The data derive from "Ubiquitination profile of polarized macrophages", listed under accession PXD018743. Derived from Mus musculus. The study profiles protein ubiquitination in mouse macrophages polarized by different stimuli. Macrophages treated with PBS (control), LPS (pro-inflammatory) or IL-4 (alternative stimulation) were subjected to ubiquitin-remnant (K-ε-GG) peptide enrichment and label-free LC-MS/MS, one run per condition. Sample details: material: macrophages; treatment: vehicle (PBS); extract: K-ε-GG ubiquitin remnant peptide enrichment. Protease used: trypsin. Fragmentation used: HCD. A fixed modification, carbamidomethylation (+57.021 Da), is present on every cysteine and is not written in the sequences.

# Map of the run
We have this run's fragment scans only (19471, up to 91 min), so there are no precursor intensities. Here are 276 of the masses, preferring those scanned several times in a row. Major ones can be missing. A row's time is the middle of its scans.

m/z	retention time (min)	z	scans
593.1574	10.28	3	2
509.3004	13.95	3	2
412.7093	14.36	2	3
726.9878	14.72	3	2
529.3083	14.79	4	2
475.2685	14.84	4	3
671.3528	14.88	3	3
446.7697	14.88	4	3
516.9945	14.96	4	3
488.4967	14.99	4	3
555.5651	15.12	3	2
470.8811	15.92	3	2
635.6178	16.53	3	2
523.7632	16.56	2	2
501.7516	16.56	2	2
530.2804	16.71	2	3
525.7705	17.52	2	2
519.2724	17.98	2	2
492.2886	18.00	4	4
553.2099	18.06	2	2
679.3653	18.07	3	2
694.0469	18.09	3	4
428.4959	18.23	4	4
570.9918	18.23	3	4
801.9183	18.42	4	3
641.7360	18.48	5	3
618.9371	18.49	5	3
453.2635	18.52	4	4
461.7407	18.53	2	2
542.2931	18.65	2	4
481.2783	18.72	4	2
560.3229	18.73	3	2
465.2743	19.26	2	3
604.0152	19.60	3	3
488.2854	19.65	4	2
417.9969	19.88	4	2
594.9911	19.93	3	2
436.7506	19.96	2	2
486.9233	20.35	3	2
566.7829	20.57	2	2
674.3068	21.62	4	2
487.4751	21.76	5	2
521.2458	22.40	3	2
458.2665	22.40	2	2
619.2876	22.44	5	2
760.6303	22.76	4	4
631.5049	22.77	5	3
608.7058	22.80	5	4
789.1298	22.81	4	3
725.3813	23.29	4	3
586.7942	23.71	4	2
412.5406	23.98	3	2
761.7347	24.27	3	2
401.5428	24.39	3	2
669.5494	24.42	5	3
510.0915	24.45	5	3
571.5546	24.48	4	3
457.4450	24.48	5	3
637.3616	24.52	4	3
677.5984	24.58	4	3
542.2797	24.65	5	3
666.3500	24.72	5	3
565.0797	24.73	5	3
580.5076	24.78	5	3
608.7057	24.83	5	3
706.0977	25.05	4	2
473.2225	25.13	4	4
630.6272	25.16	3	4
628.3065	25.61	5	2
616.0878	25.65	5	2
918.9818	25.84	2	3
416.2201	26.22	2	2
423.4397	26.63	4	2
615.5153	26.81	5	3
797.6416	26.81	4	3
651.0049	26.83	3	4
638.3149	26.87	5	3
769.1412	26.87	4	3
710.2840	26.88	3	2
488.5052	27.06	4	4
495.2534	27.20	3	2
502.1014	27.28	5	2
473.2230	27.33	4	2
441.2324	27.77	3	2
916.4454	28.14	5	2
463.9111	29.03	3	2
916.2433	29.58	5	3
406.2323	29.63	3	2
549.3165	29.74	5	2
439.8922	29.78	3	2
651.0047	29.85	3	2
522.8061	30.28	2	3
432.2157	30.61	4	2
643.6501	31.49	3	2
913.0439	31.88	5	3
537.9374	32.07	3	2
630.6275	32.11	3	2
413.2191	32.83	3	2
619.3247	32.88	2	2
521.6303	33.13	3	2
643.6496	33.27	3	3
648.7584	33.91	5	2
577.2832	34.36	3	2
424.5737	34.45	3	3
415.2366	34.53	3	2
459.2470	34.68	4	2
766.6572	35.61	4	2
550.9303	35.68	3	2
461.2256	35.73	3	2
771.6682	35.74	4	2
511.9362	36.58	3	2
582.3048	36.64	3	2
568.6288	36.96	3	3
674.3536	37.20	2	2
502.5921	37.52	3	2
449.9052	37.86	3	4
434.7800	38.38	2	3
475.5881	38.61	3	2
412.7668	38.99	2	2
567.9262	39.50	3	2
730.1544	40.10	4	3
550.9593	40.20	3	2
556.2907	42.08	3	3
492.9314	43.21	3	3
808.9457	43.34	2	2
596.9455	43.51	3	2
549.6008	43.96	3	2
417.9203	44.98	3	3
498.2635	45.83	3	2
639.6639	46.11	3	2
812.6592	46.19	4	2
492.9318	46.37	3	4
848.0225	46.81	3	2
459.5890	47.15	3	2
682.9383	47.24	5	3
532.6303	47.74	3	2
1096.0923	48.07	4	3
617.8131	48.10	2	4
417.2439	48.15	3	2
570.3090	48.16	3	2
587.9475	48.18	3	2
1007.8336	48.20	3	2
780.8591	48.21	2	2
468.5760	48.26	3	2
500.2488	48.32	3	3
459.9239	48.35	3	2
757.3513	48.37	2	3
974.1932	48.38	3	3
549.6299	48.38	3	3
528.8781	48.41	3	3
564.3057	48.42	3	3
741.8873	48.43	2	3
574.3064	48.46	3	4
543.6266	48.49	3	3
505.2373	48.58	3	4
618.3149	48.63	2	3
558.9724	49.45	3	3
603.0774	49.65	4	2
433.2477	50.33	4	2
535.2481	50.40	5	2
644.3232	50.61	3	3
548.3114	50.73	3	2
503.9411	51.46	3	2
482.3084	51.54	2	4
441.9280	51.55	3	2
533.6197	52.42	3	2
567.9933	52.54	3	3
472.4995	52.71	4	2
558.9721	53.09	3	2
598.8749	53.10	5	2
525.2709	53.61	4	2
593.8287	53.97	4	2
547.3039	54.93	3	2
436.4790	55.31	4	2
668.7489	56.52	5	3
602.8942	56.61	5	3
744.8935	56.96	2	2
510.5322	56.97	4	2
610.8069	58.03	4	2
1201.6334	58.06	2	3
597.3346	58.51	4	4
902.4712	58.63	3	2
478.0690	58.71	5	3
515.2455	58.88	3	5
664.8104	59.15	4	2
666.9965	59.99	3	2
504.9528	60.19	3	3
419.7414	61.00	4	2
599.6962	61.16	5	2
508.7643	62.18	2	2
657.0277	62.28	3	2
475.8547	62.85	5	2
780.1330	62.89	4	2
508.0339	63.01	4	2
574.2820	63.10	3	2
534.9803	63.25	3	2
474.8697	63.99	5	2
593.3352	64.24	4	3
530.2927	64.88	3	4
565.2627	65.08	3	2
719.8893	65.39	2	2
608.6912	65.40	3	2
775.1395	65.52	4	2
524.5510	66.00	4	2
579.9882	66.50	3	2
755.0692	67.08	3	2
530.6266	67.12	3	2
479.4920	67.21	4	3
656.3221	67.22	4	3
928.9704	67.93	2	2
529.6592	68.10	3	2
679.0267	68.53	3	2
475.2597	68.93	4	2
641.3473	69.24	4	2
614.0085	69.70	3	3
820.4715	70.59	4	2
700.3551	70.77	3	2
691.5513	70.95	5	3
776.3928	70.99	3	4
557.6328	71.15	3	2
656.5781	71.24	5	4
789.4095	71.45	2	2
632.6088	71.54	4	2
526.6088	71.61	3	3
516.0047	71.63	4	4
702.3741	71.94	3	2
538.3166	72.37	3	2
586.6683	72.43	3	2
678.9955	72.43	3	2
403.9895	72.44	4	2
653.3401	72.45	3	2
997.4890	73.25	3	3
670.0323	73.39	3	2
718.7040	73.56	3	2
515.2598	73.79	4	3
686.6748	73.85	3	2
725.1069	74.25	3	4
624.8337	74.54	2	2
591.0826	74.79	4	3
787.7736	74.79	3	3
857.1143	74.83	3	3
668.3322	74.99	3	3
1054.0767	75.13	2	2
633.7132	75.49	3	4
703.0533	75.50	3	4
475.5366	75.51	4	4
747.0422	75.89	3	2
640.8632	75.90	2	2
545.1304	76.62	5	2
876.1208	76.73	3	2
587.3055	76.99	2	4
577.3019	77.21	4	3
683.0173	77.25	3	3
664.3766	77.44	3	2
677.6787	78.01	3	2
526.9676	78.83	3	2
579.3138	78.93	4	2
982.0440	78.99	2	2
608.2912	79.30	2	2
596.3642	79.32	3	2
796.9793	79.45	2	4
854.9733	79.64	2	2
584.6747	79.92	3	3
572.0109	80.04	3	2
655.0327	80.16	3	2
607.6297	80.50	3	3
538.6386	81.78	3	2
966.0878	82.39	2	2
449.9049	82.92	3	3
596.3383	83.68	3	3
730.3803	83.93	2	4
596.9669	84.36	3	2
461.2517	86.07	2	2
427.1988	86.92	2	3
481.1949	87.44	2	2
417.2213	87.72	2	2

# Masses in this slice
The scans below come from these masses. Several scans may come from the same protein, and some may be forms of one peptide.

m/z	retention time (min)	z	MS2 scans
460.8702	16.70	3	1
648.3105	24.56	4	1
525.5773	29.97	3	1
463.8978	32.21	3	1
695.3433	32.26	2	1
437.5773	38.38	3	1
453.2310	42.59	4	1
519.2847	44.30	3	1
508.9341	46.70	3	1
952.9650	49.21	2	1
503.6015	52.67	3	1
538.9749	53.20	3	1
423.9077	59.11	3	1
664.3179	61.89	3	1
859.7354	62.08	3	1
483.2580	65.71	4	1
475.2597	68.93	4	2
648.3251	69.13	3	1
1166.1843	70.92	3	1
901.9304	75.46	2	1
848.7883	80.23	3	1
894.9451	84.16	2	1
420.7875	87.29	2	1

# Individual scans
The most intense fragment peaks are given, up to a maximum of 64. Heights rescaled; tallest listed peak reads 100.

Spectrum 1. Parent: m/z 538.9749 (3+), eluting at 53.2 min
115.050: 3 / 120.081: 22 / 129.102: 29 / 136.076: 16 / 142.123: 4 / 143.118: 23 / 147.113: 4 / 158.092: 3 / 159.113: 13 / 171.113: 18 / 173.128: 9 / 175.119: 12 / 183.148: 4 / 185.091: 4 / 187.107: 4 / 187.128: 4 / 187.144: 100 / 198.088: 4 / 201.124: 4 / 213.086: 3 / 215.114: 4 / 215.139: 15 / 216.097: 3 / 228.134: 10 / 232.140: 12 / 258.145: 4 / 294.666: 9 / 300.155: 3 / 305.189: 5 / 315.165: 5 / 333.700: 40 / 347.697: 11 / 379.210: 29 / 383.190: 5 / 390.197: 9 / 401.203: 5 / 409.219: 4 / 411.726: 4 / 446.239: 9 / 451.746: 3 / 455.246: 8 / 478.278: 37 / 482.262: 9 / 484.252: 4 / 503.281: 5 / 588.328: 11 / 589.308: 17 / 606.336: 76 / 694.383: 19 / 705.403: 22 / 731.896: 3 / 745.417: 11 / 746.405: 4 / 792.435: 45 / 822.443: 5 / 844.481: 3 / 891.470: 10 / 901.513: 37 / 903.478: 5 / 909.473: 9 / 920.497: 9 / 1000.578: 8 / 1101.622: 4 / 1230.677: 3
Match: TIGLETVGVK[GG]INEK (prob. 99%)
From: Thioredoxin reductase 1, cytoplasmic (Txnrd1, Q9JMH6)
Fragment ions:
ion	m/z
y1+ +K	147.11
y3+ +NE	390.20
y4+ +I	503.28
y5+ +K[GG]	745.42
y6+ +V	844.48
y7+ +G	901.51
y8+ +V	1000.58
y9+ +T	1101.62
y10+ +E	1230.68
b2+ +TI	215.14
y1-H2O+	129.10
y2-H2O+	258.15
a2+	187.14
int. GLE	300.16
int. GLET	401.20

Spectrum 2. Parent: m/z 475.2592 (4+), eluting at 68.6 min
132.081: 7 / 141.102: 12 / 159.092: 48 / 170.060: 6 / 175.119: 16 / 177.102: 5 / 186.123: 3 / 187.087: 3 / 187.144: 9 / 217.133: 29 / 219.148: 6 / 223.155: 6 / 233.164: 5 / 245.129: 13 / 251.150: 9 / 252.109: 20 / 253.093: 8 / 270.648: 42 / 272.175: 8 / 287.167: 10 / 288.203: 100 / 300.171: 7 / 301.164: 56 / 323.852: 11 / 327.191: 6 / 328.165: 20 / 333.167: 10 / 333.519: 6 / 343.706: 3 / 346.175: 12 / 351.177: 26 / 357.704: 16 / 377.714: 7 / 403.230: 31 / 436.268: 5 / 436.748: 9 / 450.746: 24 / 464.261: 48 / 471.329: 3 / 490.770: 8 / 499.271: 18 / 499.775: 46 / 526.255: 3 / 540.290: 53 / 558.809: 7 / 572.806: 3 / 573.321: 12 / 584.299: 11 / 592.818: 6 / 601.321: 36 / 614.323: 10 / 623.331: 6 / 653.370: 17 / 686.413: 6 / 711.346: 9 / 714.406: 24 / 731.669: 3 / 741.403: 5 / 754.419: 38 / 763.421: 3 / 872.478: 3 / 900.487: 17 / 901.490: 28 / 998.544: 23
Match: HNVLHLWPFTIHDLR (prob. 99%)
From: [F-actin]-monooxygenase MICAL1 (Mical1, Q8VDP3)
Fragment ions:
ion	m/z
y1+ +R	175.12
y2+ +L	288.20
y3+ +D	403.23
y4+ +H	540.29
y4++	270.65
y5+ +I	653.37
y5++	327.19
y6+ +T	754.42
y6++	377.71
y7+ +F	901.49
y8+ +P	998.54
y8++	499.78
y8+++	333.52
y9++ +W	592.82
b2+ +HN	252.11
b3+ +V	351.18
b4+ +L	464.26
b5+ +H	601.32
b5++	301.16
b6+ +L	714.41
b6++	357.70
b7+ +W	900.49
b7++	450.75
b8++ +P	499.27
b9++ +F	572.81
b10++ +T	623.33
y8-H2O++	490.77
y14-NH3++	872.48
b3-H2O+	333.17
b5-NH3+	584.30
b10-H2O++	614.32
a4+	436.27
a5+	573.32
a6+	686.41
int. PF-CO	217.13
int. LH-CO	223.16
int. PF	245.13
int. LH	251.15
int. HD	253.09
int. LW-CO	272.18
int. LW	300.17
int. PFT-H2O	328.17
int. PFT	346.18
int. PFTIHD	711.35
imm W	159.09

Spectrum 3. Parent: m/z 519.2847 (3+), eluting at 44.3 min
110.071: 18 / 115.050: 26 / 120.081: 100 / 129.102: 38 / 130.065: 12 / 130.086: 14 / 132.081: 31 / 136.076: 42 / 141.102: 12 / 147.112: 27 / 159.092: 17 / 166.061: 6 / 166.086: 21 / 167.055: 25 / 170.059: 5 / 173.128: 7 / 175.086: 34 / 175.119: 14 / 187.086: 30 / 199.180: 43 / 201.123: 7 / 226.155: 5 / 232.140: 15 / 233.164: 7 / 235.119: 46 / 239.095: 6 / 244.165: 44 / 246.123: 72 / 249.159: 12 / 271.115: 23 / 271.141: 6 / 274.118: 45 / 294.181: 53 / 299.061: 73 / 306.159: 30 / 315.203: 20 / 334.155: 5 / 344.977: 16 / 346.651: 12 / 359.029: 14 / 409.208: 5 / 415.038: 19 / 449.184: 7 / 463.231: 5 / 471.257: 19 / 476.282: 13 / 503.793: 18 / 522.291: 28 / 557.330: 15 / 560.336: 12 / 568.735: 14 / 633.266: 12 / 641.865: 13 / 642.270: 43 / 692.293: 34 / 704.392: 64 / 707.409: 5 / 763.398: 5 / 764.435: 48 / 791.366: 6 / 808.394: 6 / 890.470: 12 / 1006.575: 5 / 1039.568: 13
Match: SWYLK[GG]AQHIAPK (prob. 99%)
From: Telomerase-binding protein EST1A (Smg6, P61406)
Fragment ions:
ion	m/z
y1+ +K	147.11
y2+ +P	244.17
y3+ +A	315.20
y7+	764.44
y8+ +K[GG]	1006.58
y8++	503.79
y9++ +L	560.34
y10++ +Y	641.87
b2+ +SW	274.12
y1-H2O+	129.10
y1-NH3+	130.09
y2-H2O+	226.16
a2+	246.12
int. WYL	463.23
imm H	110.07
imm Y	136.08
imm W	159.09

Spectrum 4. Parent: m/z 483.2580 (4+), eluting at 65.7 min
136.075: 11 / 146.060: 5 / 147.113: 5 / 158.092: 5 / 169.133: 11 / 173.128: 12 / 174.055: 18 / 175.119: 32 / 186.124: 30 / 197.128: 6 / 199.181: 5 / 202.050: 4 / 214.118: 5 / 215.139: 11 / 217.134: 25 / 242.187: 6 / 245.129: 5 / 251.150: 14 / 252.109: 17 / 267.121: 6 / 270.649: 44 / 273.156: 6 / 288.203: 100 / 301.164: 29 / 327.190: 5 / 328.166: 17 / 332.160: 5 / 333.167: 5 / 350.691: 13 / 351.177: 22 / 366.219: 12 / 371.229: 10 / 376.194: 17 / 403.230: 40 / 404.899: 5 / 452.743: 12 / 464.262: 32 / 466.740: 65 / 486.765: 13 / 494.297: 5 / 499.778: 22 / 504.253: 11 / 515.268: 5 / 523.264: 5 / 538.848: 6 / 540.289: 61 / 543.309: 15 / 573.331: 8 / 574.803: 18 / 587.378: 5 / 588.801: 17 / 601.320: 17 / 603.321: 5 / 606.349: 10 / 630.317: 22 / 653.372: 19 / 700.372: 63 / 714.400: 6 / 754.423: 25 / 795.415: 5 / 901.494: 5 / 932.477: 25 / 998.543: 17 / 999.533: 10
Against scan 2, this peptide measures about 32.00 Da heavier. Recurring here: scan 2's y4+, y4++, y5+, y5++, y6+, y7+, y8+ and y8++. Shifted by that mass, divided by the ion's charge: scan 2's b7+ to 932.48, b7++ to 466.74, b8++ to 515.27, b9++ to 588.80.
Match: HNVLHLW[Dioxidation]PFTIHDLR (prob. 90%)
From: [F-actin]-monooxygenase MICAL1 (Mical1, Q8VDP3)
Fragment ions:
ion	m/z
y1+ +R	175.12
y2+ +L	288.20
y3+ +D	403.23
y4+ +H	540.29
y4++	270.65
y5+ +I	653.37
y5++	327.19
y6+ +T	754.42
y7+ +F	901.49
y8+ +P	998.54
y8++	499.78
b2+ +HN	252.11
b3+ +V	351.18
b4+ +L	464.26
b5+ +H	601.32
b5++	301.16
b6+ +L	714.40
b7+ +W[Dioxidation]	932.48
b7++	466.74
b8++ +P	515.27
b9++ +F	588.80
y1-NH3+	158.09
y4-NH3+	523.26
b3-H2O+	333.17
b10-H2O++	630.32
int. NV-CO	186.12
int. TI-H2O	197.13
int. NV	214.12
int. TI	215.14
int. PF-CO	217.13
int. PF	245.13
int. LH	251.15
int. LW[Dioxidation]	332.16

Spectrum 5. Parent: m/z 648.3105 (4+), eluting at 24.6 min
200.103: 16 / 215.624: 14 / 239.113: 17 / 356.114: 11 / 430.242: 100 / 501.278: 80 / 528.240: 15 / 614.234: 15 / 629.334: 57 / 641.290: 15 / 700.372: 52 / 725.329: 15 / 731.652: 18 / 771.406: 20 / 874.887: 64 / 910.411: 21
Match: THCSGAGK[GG]AAPEPAAGGGGAAAQAPSAR (prob. 90%)
From: Cardiolipin synthase (CMP-forming) (Crls1, Q80ZM8)
Fragment ions:
ion	m/z
y4+	430.24
y4++	215.62
y5+ +A	501.28
y6+ +Q	629.33
y7+ +A	700.37
y8+ +A	771.41
b2+ +TH	239.11
b6+	614.23
b10++	528.24
b12++ +PE	641.29
b14++ +PA	725.33
b19++	874.89
b20++ +A	910.41
int. AQ	200.10

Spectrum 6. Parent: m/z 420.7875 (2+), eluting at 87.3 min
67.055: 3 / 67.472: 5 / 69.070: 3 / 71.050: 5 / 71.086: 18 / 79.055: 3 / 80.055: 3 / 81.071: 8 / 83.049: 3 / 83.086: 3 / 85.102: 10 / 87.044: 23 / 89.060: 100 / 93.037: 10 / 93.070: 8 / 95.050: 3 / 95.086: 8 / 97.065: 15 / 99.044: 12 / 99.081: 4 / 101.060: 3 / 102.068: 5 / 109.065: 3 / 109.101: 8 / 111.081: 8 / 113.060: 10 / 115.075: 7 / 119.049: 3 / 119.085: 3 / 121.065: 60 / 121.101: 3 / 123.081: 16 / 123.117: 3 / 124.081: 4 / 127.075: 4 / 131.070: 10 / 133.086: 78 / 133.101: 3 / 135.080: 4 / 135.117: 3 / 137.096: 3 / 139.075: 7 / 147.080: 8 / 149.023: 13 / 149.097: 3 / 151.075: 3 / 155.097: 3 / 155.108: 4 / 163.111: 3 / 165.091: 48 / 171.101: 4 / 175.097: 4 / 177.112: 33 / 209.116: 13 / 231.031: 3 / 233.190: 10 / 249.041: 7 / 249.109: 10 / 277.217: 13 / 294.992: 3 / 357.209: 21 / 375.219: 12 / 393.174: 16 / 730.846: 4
Match: not identified

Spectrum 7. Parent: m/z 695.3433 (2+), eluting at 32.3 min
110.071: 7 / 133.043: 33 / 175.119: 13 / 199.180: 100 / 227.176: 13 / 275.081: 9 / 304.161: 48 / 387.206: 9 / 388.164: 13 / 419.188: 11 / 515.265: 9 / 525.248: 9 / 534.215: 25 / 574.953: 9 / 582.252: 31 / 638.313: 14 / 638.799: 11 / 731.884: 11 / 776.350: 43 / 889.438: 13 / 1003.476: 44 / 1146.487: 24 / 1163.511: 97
Match: IICNLK[GG]DDER (prob. 99%)
From: Thioredoxin reductase 1, cytoplasmic (Txnrd1, Q9JMH6)
Fragment ions:
ion	m/z
y1+ +R	175.12
y2+ +E	304.16
y3+ +D	419.19
y4+ +D	534.22
y5+ +K[GG]	776.35
y6+ +L	889.44
y7+ +N	1003.48
y8+ +C	1163.51
y8++	582.25
y9++ +I	638.80
b2+ +II	227.18
b3+ +C	387.21
y8-NH3+	1146.49
a2+	199.18
int. CN	275.08
int. ICN	388.16
imm C(cam)	133.04

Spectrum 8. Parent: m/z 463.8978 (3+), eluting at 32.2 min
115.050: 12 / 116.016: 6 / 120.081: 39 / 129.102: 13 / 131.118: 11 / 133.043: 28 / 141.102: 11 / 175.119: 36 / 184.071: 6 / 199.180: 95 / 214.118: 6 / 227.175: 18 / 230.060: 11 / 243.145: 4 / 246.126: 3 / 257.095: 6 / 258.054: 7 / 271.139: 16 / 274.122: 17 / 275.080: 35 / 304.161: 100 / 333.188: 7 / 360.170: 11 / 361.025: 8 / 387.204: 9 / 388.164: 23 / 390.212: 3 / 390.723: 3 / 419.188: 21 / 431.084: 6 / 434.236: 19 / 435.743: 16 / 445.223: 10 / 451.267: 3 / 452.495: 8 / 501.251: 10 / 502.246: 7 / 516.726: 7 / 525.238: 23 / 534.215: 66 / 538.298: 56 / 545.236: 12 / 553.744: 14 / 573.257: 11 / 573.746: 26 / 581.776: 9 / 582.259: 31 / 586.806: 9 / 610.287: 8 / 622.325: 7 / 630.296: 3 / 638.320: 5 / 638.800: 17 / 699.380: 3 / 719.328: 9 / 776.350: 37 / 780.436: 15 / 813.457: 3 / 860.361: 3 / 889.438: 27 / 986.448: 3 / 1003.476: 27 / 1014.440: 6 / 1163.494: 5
The same neutral mass as scan 7, at another charge and at about the same time. Shared peaks include scan 7's y2+, y3+, y4+, y5+, y6+, y7+, y8++ and y9++.
Match: IICNLK[GG]DDER (prob. 99%)
From: Thioredoxin reductase 1, cytoplasmic (Txnrd1, Q9JMH6)
Fragment ions:
ion	m/z
y1+ +R	175.12
y2+ +E	304.16
y3+ +D	419.19
y4+ +D	534.22
y5+ +K[GG]	776.35
y6+ +L	889.44
y6++	445.22
y7+ +N	1003.48
y7++	502.25
y8++ +C	582.26
y9++ +I	638.80
b2+ +II	227.18
b3+ +C	387.20
b4+ +N	501.25
y7-NH3+	986.45
y8-H2O++	573.26
y8-NH3++	573.75
a2+	199.18
int. IC-CO	246.13
int. IC	274.12
int. CN	275.08
int. ICN	388.16
imm C(cam)	133.04

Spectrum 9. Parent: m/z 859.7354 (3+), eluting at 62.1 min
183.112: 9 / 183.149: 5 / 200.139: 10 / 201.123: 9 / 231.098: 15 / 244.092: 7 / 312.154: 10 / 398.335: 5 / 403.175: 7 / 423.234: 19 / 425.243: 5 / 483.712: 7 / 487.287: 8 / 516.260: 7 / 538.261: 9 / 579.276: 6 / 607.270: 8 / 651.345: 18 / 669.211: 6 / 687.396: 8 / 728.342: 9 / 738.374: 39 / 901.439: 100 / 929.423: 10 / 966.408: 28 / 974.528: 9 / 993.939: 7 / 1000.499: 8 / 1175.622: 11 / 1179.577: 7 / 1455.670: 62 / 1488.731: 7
Match: VTENYLCK[GG]PEDNVYSIDFTR (prob. 99%)
From: Protein unc-119 homolog B (Unc119b, Q8C4B4)
Fragment ions:
ion	m/z
y3+ +FTR	423.23
y4+ +D	538.26
y5+ +I	651.35
y6+ +S	738.37
y7+ +Y	901.44
y8+ +V	1000.50
y12+	1455.67
y12++	728.34
y14++ +CK[GG]	929.42
b2+ +VT	201.12
b5+ +ENY	607.27
b2-H2O+	183.11
b3-H2O+	312.15
a5+	579.28
int. TE	231.10
int. EN	244.09
int. CK[GG]	403.18
int. LCK[GG]	516.26

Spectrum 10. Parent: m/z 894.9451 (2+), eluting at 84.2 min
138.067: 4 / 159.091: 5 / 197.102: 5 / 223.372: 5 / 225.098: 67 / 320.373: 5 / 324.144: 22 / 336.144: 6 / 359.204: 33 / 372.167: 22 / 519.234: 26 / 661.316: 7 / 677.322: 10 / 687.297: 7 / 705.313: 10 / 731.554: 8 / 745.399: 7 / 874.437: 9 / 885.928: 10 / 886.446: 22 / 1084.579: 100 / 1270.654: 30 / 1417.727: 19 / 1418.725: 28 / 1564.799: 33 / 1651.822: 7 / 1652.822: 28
Match: HSFFWPLEWTVPSR (prob. 99%)
From: Thioredoxin reductase 1, cytoplasmic (Txnrd1, Q9JMH6)
Fragment ions:
ion	m/z
y3+ +PSR	359.20
y6+ +WTV	745.40
y7+ +E	874.44
y9+ +PL	1084.58
y10+ +W	1270.65
y11+ +F	1417.73
y12+ +F	1564.80
y13+ +S	1651.82
b2+ +HS	225.10
b3+ +F	372.17
b4+ +F	519.23
b5+ +W	705.31
b5-H2O+	687.30
a2+	197.10
a5+	677.32
imm W	159.09
y11+ isotope	1418.73

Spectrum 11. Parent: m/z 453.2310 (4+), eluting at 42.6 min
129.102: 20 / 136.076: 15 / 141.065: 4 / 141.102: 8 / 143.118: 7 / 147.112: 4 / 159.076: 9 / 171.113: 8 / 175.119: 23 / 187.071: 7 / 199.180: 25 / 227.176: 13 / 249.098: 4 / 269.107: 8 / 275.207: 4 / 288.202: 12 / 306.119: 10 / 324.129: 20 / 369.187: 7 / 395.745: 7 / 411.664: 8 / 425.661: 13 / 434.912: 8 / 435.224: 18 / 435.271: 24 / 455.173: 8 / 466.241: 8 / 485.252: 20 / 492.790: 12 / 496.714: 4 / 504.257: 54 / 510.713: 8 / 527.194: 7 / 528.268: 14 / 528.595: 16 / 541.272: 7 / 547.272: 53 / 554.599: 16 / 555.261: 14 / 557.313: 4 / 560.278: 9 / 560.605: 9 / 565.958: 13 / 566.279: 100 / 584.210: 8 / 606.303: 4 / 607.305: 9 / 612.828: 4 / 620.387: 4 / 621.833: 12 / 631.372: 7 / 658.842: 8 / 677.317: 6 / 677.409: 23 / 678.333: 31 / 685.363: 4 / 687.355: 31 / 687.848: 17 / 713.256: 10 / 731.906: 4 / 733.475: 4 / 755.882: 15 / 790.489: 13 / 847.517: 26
Match: IGEHMEEHGIK[GG]FIR (prob. 99%)
From: Thioredoxin reductase 1, cytoplasmic (Txnrd1, Q9JMH6)
Fragment ions:
ion	m/z
y1+ +R	175.12
y2+ +I	288.20
y3+ +F	435.27
y4+ +K[GG]	677.41
y5+ +I	790.49
y6+ +G	847.52
y7++ +H	492.79
y8++ +E	557.31
y9++ +E	621.83
y10++ +M	687.36
y11++ +H	755.88
y11+++	504.26
y12+++ +E	547.27
y13+++ +G	566.28
b2+ +IG	171.11
b9++	510.71
y9-H2O++	612.83
a2+	143.12
int. GE-CO	159.08
int. GE	187.07
int. HM	269.11
int. GEH-H2O	306.12
int. GEH	324.13
int. GEHM	455.17
int. EHME	527.19

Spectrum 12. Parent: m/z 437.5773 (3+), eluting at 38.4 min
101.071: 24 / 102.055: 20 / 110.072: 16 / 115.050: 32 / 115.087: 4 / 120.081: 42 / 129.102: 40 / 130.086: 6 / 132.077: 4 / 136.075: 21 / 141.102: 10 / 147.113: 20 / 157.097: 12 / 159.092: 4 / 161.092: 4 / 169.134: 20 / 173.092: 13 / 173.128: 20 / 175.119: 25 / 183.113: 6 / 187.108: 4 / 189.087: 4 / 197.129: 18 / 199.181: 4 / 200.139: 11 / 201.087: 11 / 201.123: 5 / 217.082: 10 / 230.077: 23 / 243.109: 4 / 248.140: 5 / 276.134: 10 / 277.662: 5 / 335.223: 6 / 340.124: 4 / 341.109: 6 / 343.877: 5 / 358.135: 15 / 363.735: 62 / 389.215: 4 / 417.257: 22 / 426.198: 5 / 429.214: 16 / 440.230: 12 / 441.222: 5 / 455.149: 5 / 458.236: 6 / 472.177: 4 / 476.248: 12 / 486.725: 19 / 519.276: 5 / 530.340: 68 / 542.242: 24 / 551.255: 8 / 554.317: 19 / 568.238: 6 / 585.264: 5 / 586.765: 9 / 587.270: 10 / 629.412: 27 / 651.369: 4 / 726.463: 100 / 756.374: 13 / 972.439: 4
Match: GGQDNIPVLK[GG]R (prob. 99%)
From: Sodium/potassium-transporting ATPase subunit alpha-3 (Atp1a3, Q6PIC6)
Fragment ions:
ion	m/z
y1+ +R	175.12
y2+ +K[GG]	417.26
y3+ +L	530.34
y4+ +V	629.41
y5+ +P	726.46
y5++	363.74
b2+ +GG	115.05
b3+ +Q	243.11
b4+ +D	358.14
b5+ +N	472.18
b6+ +I	585.26
b4-H2O+	340.12
b4-NH3+	341.11
b5-NH3+	455.15
b6-NH3+	568.24
int. PV-CO	169.13
int. PV	197.13
int. DN	230.08
imm Q	101.07

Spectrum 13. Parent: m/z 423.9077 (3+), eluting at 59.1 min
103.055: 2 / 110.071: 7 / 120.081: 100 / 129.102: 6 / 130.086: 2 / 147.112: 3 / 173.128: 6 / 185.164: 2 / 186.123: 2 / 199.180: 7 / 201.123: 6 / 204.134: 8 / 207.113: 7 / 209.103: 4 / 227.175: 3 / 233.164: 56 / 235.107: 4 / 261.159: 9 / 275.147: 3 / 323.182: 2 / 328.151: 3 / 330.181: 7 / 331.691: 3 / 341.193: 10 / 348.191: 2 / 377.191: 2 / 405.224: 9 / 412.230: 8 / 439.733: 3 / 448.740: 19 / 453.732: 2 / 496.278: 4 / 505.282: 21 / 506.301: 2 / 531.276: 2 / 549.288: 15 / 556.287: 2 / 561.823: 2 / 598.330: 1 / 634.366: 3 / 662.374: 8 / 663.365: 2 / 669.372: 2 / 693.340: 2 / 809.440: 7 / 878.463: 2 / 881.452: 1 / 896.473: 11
Match: FILSFLHAHGK (prob. 99%)
From: Telomerase-binding protein EST1A (Smg6, P61406)
Fragment ions:
ion	m/z
y1+ +K	147.11
y2+ +G	204.13
y3+ +H	341.19
y4+ +A	412.23
y5+ +H	549.29
y5++	275.15
y6+ +L	662.37
y6++	331.69
y7+ +F	809.44
y7++	405.22
y8+ +S	896.47
y8++	448.74
y9++ +L	505.28
y10++ +I	561.82
b2+ +FI	261.16
y1-H2O+	129.10
y1-NH3+	130.09
y2-H2O+	186.12
y3-H2O+	323.18
y8-H2O+	878.46
y8-H2O++	439.73
y9-H2O++	496.28
a2+	233.16
int. LS-CO	173.13
int. IL-CO	199.18
int. LS	201.12
int. SF-CO	207.11
int. HA	209.10
int. IL	227.18
int. SF	235.11
int. LSF-H2O	330.18
int. LSF	348.19
imm H	110.07
imm F	120.08

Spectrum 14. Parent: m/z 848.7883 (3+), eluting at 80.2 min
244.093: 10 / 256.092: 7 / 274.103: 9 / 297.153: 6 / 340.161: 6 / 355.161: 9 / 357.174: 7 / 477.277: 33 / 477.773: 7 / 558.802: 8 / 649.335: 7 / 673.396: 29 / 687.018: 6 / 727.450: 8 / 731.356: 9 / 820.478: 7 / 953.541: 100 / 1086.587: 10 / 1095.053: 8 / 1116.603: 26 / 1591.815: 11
Match: DGTVLCK[GG]LINSLYPEGQAPVKK (prob. 60%); alternatively another sequence or form (prob. 40%)
From: Transgelin-2 (Tagln2, Q9WVA4), if the peptide is right
Fragment ions:
ion	m/z
y7+	727.45
y9+ +PE	953.54
y9++	477.28
y10+ +Y	1116.60
y10++	558.80
y18++	1086.59
b3+ +DGT	274.10
b13+	1591.82
b3-H2O+	256.09
b4-H2O+	355.16
b11-H2O++	649.34
int. QAP	297.15

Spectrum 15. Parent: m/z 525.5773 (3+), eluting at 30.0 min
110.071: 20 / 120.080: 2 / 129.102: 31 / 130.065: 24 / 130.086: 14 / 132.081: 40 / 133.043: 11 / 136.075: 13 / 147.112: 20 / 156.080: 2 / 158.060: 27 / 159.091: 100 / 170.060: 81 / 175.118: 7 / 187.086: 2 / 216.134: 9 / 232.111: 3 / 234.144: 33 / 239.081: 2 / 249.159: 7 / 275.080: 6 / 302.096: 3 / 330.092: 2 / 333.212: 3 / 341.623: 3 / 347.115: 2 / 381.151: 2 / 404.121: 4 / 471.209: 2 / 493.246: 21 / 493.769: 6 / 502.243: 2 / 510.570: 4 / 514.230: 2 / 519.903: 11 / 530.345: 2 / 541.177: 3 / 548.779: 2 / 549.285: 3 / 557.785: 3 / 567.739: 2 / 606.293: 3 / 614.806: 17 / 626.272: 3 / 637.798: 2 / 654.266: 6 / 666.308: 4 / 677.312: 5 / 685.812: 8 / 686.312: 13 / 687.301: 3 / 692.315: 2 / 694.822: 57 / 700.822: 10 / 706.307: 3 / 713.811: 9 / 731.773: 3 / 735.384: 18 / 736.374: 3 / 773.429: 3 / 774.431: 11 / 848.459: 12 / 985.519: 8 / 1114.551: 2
Match: WCNEHLK[GG]CVSK (prob. 99%)
From: Filamin-A (Flna, Q8BTM8)
Fragment ions:
ion	m/z
y1+ +K	147.11
y2+ +S	234.14
y3+ +V	333.21
y4+ +C	493.25
y5+ +K[GG]	735.38
y6+ +L	848.46
y7+ +H	985.52
y8++ +E	557.79
y9++ +N	614.81
y10++ +C	694.82
b2+ +WC	347.12
y1-H2O+	129.10
y1-NH3+	130.09
y2-H2O+	216.13
y8-H2O++	548.78
y9-NH3++	606.29
y10-H2O++	685.81
y10-NH3++	686.31
parent-NH3+++	519.90
int. CN	275.08
int. NEH	381.15
int. CNE	404.12
int. K[GG]CV	502.24
int. CNEH	541.18
imm H	110.07
imm C(cam)	133.04
imm W	159.09
y8-H2O++ isotope	549.29

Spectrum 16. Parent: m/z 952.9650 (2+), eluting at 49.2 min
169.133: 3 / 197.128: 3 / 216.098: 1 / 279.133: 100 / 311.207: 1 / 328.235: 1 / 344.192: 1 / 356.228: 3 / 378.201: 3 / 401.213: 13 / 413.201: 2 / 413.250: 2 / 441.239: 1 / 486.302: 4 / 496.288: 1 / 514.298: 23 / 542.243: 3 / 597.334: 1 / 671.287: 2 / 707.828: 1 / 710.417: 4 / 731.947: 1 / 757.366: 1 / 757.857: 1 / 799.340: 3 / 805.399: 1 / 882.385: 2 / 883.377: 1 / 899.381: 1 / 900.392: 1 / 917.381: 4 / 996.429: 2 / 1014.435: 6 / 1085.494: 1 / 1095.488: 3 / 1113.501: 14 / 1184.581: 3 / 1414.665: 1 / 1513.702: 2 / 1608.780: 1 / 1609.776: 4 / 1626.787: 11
Match: TGK[GG]IPVTDEEQTNVPY (prob. 90%)
From: Thioredoxin reductase 1, cytoplasmic (Txnrd1, Q9JMH6)
Fragment ions:
ion	m/z
y2+ +PY	279.13
y3+ +V	378.20
b3+ +TGK[GG]	401.21
b4+ +I	514.30
b6+ +PV	710.42
b10+	1184.58
b14+	1626.79
b4-H2O+	496.29
b14-H2O+	1608.78
b14-NH3+	1609.78
a4+	486.30
int. PV-CO	169.13
int. PV	197.13
int. TN	216.10
int. K[GG]I-CO	328.24
int. K[GG]I	356.23
int. PVTD	413.20
int. GK[GG]I	413.25
int. PVTDE	542.24
int. PVTDEE	671.29

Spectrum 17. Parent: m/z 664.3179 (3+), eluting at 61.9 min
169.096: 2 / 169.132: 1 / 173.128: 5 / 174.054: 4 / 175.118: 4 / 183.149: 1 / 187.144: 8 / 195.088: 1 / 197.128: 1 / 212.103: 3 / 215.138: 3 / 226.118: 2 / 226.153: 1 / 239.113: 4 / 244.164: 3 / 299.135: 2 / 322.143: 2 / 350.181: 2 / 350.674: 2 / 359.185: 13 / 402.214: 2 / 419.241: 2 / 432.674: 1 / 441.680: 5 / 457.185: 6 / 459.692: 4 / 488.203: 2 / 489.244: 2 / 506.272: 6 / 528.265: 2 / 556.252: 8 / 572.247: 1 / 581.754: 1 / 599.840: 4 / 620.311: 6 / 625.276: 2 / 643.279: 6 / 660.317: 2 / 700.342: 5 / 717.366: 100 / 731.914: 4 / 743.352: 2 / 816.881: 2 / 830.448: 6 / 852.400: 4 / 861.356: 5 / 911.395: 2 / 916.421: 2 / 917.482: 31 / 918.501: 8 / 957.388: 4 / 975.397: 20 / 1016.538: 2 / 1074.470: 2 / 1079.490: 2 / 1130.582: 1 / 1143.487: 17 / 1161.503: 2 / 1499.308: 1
Match: HTAM[Oxidation]VSW[Dioxidation]GGVSIPNSPFR (prob. 90%)
From: Filamin-A (Flna, Q8BTM8)
Fragment ions:
ion	m/z
y1+ +R	175.12
y3+ +PF	419.24
y4+ +S	506.27
y5+ +N	620.31
y6+ +P	717.37
y6++	359.19
y7+ +I	830.45
y8+ +S	917.48
y9+ +V	1016.54
y11+ +GG	1130.58
b2+ +HT	239.11
b4+ +AM[Oxidation]	457.19
b5+ +V	556.25
b6+ +S	643.28
b6++	322.14
b7+ +W[Dioxidation]	861.36
b8++ +G	459.69
b9+ +G	975.40
b9++	488.20
b10+ +V	1074.47
b11+ +S	1161.50
b14++ +IPN	743.35
y3-NH3+	402.21
y4-NH3+	489.24
y6-NH3+	700.34
y6-H2O++	350.18
y6-NH3++	350.67
b6-H2O+	625.28
b9-CH4SO+	911.40
b9-H2O+	957.39
b11-H2O+	1143.49
b11-H2O++	572.25
int. PN	212.10
int. PNS	299.14

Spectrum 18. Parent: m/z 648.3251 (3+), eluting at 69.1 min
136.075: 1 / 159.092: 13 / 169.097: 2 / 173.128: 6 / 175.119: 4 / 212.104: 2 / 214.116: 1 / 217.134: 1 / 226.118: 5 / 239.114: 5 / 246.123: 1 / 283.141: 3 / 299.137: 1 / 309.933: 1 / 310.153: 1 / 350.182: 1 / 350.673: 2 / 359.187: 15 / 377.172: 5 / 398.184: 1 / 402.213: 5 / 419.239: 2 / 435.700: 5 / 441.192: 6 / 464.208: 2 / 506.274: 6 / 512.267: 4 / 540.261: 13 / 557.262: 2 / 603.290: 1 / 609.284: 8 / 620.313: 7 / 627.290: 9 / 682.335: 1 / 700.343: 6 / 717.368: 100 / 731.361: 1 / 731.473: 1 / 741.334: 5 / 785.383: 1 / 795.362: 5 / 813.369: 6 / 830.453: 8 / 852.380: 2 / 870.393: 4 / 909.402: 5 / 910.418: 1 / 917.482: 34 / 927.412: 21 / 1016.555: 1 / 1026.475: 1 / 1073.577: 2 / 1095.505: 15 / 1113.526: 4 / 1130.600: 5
Against scan 17, the neutral mass is about 47.98 Da lighter. Shared peaks include that scan's y4+, y5+, y6+, y6++, y7+, y8+, y9+ and y11+. Shifted by that mass, divided by the ion's charge: scan 17's b7+ to 813.37, b8++ to 435.70, b9+ to 927.41, b9++ to 464.21, b10+ to 1026.48.
Match: HTAMVSWGGVSIPNSPFR (prob. 99%)
From: Filamin-A (Flna, Q8BTM8)
Fragment ions:
ion	m/z
y1+ +R	175.12
y3+ +PF	419.24
y4+ +S	506.27
y5+ +N	620.31
y6+ +P	717.37
y6++	359.19
y7+ +I	830.45
y8+ +S	917.48
y9+ +V	1016.56
y10+ +G	1073.58
y11+ +G	1130.60
b2+ +HT	239.11
b3+ +A	310.15
b4+ +M	441.19
b5+ +V	540.26
b6+ +S	627.29
b7+ +W	813.37
b8+ +G	870.39
b8++	435.70
b9+ +G	927.41
b9++	464.21
b10+ +V	1026.48
b11+ +S	1113.53
b11++	557.26
y3-NH3+	402.21
y5-NH3+	603.29
y6-NH3+	700.34
y6-H2O++	350.18
y6-NH3++	350.67
b6-H2O+	609.28
b7-H2O+	795.36
b7-H2O++	398.18
b8-H2O+	852.38
b9-H2O+	909.40
b11-H2O+	1095.51
a5+	512.27
int. PN	212.10
int. PNS	299.14
imm W	159.09

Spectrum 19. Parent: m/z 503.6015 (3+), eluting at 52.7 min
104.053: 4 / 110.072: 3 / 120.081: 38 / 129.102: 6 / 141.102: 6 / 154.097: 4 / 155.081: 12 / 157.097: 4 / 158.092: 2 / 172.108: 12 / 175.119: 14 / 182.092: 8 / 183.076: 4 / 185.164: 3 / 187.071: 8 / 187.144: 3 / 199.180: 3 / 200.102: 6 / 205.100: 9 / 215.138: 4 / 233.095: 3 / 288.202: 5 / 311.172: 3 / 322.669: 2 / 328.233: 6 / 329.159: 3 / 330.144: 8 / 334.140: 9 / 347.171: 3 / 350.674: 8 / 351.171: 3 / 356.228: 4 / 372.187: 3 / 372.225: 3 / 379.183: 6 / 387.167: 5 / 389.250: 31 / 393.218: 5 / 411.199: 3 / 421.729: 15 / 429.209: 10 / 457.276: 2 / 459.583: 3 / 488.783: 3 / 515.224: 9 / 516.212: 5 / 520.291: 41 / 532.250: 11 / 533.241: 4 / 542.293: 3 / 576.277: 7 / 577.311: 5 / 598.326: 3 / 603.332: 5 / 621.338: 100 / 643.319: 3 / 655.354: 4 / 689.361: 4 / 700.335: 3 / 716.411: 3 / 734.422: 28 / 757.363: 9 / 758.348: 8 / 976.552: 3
Match: QAFGEK[GG]ITMTIR (prob. 99%)
From: Syntenin-1 (Sdcbp, O08992)
Fragment ions:
ion	m/z
y1+ +R	175.12
y2+ +I	288.20
y3+ +T	389.25
y4+ +M	520.29
y5+ +T	621.34
y5++	311.17
y6+ +I	734.42
y7+ +K[GG]	976.55
y7++	488.78
y10++ +FGE	655.35
b2+ +QA	200.10
b3+ +F	347.17
y1-NH3+	158.09
y3-NH3+	372.23
y5-H2O+	603.33
y6-H2O+	716.41
b2-H2O+	182.09
b2-NH3+	183.08
b3-H2O+	329.16
b3-NH3+	330.14
b4-NH3+	387.17
b5-H2O+	515.22
b5-NH3+	516.21
b6-H2O+	757.36
b6-NH3+	758.35
b6-H2O++	379.18
a2+	172.11
int. GE	187.07
int. IT-CO	187.14
int. TM-CO	205.10
int. IT	215.14
int. TM	233.10
int. K[GG]I-CO	328.23
int. FGE	334.14
int. K[GG]I	356.23
int. EK[GG]	372.19
int. GEK[GG]-H2O	411.20
int. GEK[GG]	429.21
int. K[GG]IT	457.28
int. GEK[GG]I	542.29
int. FGEK[GG]	576.28
imm M	104.05
imm F	120.08

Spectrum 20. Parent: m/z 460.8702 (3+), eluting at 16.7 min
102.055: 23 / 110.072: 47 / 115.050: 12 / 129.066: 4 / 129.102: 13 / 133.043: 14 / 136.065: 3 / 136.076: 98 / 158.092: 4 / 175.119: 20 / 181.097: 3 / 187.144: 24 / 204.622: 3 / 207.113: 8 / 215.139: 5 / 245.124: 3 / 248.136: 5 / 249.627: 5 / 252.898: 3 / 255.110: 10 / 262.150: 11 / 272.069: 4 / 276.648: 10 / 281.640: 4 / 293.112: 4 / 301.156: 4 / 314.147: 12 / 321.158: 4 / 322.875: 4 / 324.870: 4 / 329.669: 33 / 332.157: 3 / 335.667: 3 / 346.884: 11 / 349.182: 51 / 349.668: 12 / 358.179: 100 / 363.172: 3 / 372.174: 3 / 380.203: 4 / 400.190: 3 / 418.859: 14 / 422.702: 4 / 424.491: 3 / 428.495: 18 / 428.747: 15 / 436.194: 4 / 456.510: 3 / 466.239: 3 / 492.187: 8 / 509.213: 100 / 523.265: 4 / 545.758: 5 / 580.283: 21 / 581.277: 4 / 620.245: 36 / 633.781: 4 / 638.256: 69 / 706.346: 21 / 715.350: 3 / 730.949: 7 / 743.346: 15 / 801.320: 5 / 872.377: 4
Match: HK[GG]EAYECSSR (prob. 99%)
From: Zinc finger CCCH type containing 7B (Zc3h7b, F8VPP8)
Fragment ions:
ion	m/z
y1+ +R	175.12
y2+ +S	262.15
y3+ +S	349.18
y4+ +C	509.21
y4++	255.11
y5+ +E	638.26
y6+ +Y	801.32
b2+ +HK[GG]	380.20
b4+ +EA	580.28
b5+ +Y	743.35
b5++	372.17
y1-NH3+	158.09
y2-NH3+	245.12
y3-NH3+	332.16
y4-NH3+	492.19
y5-H2O+	620.25
b4-H2O++	281.64
a5+	715.35
int. YE	293.11
imm E	102.06
imm H	110.07
imm C(cam)	133.04
imm Y	136.08

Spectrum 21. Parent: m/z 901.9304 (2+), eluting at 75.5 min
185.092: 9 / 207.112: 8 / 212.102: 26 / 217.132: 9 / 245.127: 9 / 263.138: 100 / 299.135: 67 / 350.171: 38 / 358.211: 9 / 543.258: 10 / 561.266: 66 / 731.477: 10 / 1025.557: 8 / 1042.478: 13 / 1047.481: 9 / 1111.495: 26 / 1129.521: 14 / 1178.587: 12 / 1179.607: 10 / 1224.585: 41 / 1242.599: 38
Match: HTAM[Oxidation]VSWGGVSIPNSPF (prob. 90%)
From: Filamin-A (Flna, Q8BTM8)
Fragment ions:
ion	m/z
y2+ +PF	263.14
y3+ +S	350.17
y5+ +PN	561.27
b10+	1042.48
b12+ +SI	1242.60
y2-H2O+	245.13
y5-H2O+	543.26
b11-H2O+	1111.50
b12-CH4SO+	1178.59
b12-H2O+	1224.59
int. SP	185.09
int. PN	212.10
int. PNS	299.14

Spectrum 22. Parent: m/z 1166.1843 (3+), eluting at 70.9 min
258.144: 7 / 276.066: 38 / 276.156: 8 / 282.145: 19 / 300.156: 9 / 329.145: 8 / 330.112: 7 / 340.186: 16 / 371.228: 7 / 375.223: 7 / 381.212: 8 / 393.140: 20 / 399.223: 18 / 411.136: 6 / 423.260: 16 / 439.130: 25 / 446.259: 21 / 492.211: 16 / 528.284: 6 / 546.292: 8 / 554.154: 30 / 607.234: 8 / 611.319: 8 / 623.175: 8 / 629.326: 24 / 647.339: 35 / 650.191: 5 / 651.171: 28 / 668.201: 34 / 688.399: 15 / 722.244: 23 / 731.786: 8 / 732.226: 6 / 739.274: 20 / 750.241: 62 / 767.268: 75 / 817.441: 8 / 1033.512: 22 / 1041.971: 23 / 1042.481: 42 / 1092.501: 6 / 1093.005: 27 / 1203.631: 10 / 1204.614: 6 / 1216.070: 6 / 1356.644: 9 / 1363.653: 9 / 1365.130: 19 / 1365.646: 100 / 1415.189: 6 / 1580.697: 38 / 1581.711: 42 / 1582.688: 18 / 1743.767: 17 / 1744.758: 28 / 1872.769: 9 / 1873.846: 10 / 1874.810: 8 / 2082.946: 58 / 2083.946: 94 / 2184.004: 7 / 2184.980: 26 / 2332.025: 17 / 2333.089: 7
Match: CDYDNVPTTVFTPLEYGCCGLSEEK[GG]AVEK at M+1 (prob. 99%)
From: Thioredoxin reductase 1, cytoplasmic (Txnrd1, Q9JMH6)
Fragment ions:
ion	m/z
y2+ +EK	276.16
y3+ +V	375.22
y4+ +A	446.26
y5+ +K[GG]	688.40
y6+ +E	817.44
y8+ +SE	1033.51
y10+ +GL	1203.63
y11+ +C	1363.65
y13+ +GC	1580.70
y14+ +Y	1743.77
y17+ +PLE	2082.95
y17++	1041.97
y18+ +T	2184.00
y18++	1092.50
y23++	1365.13
b2+ +CD	276.07
b3+ +Y	439.13
b4+ +D	554.15
b5+ +N	668.20
b6+ +V	767.27
y2-H2O+	258.14
y23-NH3++	1356.64
b5-H2O+	650.19
b5-NH3+	651.17
b6-NH3+	750.24
a3+	411.14
a6+	739.27
int. PTT-H2O	282.15
int. PTT	300.16
int. DNV	329.15
int. PLE	340.19
int. YDN	393.14
int. VPTT	399.22
int. YDNV	492.21
int. PTTVF	546.29
int. PTTVFT	647.34
y17++ isotope	1042.48
y18++ isotope	1093.01
y13+ isotope	1581.71
y14+ isotope	1744.76
y17+ isotope	2083.95

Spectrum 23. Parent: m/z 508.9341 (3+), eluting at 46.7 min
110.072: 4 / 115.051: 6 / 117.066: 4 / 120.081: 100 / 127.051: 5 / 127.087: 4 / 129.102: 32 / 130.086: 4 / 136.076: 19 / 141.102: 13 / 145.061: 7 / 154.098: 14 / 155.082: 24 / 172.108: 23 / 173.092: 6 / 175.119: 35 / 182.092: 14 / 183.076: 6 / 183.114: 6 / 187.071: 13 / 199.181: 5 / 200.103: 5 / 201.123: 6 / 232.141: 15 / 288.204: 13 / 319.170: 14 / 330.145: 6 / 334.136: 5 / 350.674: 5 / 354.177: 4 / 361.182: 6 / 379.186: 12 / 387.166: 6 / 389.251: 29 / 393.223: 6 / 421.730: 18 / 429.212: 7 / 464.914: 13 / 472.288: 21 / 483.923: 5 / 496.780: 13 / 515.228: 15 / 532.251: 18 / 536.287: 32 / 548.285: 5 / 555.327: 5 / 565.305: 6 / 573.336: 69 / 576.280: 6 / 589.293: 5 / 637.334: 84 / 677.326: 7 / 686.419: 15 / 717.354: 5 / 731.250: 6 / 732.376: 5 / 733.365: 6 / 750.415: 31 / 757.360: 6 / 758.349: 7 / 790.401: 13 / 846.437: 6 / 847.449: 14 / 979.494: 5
Relative to scan 19, the neutral mass is about 16.00 Da heavier. Recurring here: scan 19's b2+, y1+, y2+ and y3+. Moved by the same mass, divided by the ion's charge: that scan's y4+ to 536.29, y5+ to 637.33, y5++ to 319.17, y6+ to 750.42, y7++ to 496.78.
Match: QAFGEK[GG]ITM[Oxidation]TIR (prob. 99%)
From: Syntenin-1 (Sdcbp, O08992)
Fragment ions:
ion	m/z
y1+ +R	175.12
y2+ +I	288.20
y3+ +T	389.25
y4+ +M[Oxidation]	536.29
y5+ +T	637.33
y5++	319.17
y6+ +I	750.42
y7++ +K[GG]	496.78
b2+ +QA	200.10
y4-CH4SO+	472.29
y5-CH4SO+	573.34
y6-CH4SO+	686.42
b2-H2O+	182.09
b2-NH3+	183.08
b3-NH3+	330.15
b4-NH3+	387.17
b5-H2O+	515.23
b6-H2O+	757.36
b6-NH3+	758.35
b6-H2O++	379.19
a2+	172.11
int. GE	187.07
int. GEK[GG]	429.21
int. FGEK[GG]	576.28
imm F	120.08

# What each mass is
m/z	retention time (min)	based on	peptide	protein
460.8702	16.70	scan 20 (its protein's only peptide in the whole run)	HK[GG]EAYECSSR	Zc3h7b (rests on one peptide)
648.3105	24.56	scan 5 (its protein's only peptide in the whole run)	THCSGAGK[GG]AAPEPAAGGGGAAAQAPSAR	Crls1 (rests on one peptide)
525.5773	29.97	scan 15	WCNEHLK[GG]CVSK	Flna
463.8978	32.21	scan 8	IICNLK[GG]DDER	Txnrd1
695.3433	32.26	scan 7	IICNLK[GG]DDER	Txnrd1
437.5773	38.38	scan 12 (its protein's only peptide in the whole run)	GGQDNIPVLK[GG]R	Atp1a3 (rests on one peptide)
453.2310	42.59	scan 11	IGEHMEEHGIK[GG]FIR	Txnrd1
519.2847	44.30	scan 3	SWYLK[GG]AQHIAPK	Smg6
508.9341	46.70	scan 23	QAFGEK[GG]ITM[Oxidation]TIR	Sdcbp
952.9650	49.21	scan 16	TGK[GG]IPVTDEEQTNVPY	Txnrd1
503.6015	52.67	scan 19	QAFGEK[GG]ITMTIR	Sdcbp
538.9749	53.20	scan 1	TIGLETVGVK[GG]INEK	Txnrd1
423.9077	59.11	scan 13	FILSFLHAHGK	Smg6
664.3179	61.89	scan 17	HTAM[Oxidation]VSW[Dioxidation]GGVSIPNSPFR	Flna
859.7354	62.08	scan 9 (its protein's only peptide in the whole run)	VTENYLCK[GG]PEDNVYSIDFTR	Unc119b (rests on one peptide)
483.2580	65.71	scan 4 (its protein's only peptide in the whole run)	HNVLHLW[Dioxidation]PFTIHDLR	Mical1 (rests on one peptide)
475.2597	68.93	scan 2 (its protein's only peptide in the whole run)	HNVLHLWPFTIHDLR	Mical1 (rests on one peptide)
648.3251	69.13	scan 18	HTAMVSWGGVSIPNSPFR	Flna
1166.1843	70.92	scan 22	CDYDNVPTTVFTPLEYGCCGLSEEK[GG]AVEK at M+1	Txnrd1
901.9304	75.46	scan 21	HTAM[Oxidation]VSWGGVSIPNSPF	Flna
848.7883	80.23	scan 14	DGTVLCK[GG]LINSLYPEGQAPVKK (uncertain)	Tagln2, if the peptide is right
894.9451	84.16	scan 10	HSFFWPLEWTVPSR	Txnrd1
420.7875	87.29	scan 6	unknown	-

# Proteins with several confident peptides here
- Scans 1, 7, 8, 10, 11, 16 and 22: 6 peptides of Thioredoxin reductase 1, cytoplasmic (Txnrd1, Q9JMH6). These scans cover residues 350-363, 413-442, 479-507, 517-530 and 539-548 of its 613 residues.
- Scans 3 and 13: 2 peptides of Telomerase-binding protein EST1A (Smg6, P61406). These scans cover residues 752-763 and 891-901 of its 1418 residues.
- Scans 15, 17, 18 and 21: 3 peptides of Filamin-A (Flna, Q8BTM8). These scans cover residues 52-62 and 743-760 of its 2647 residues.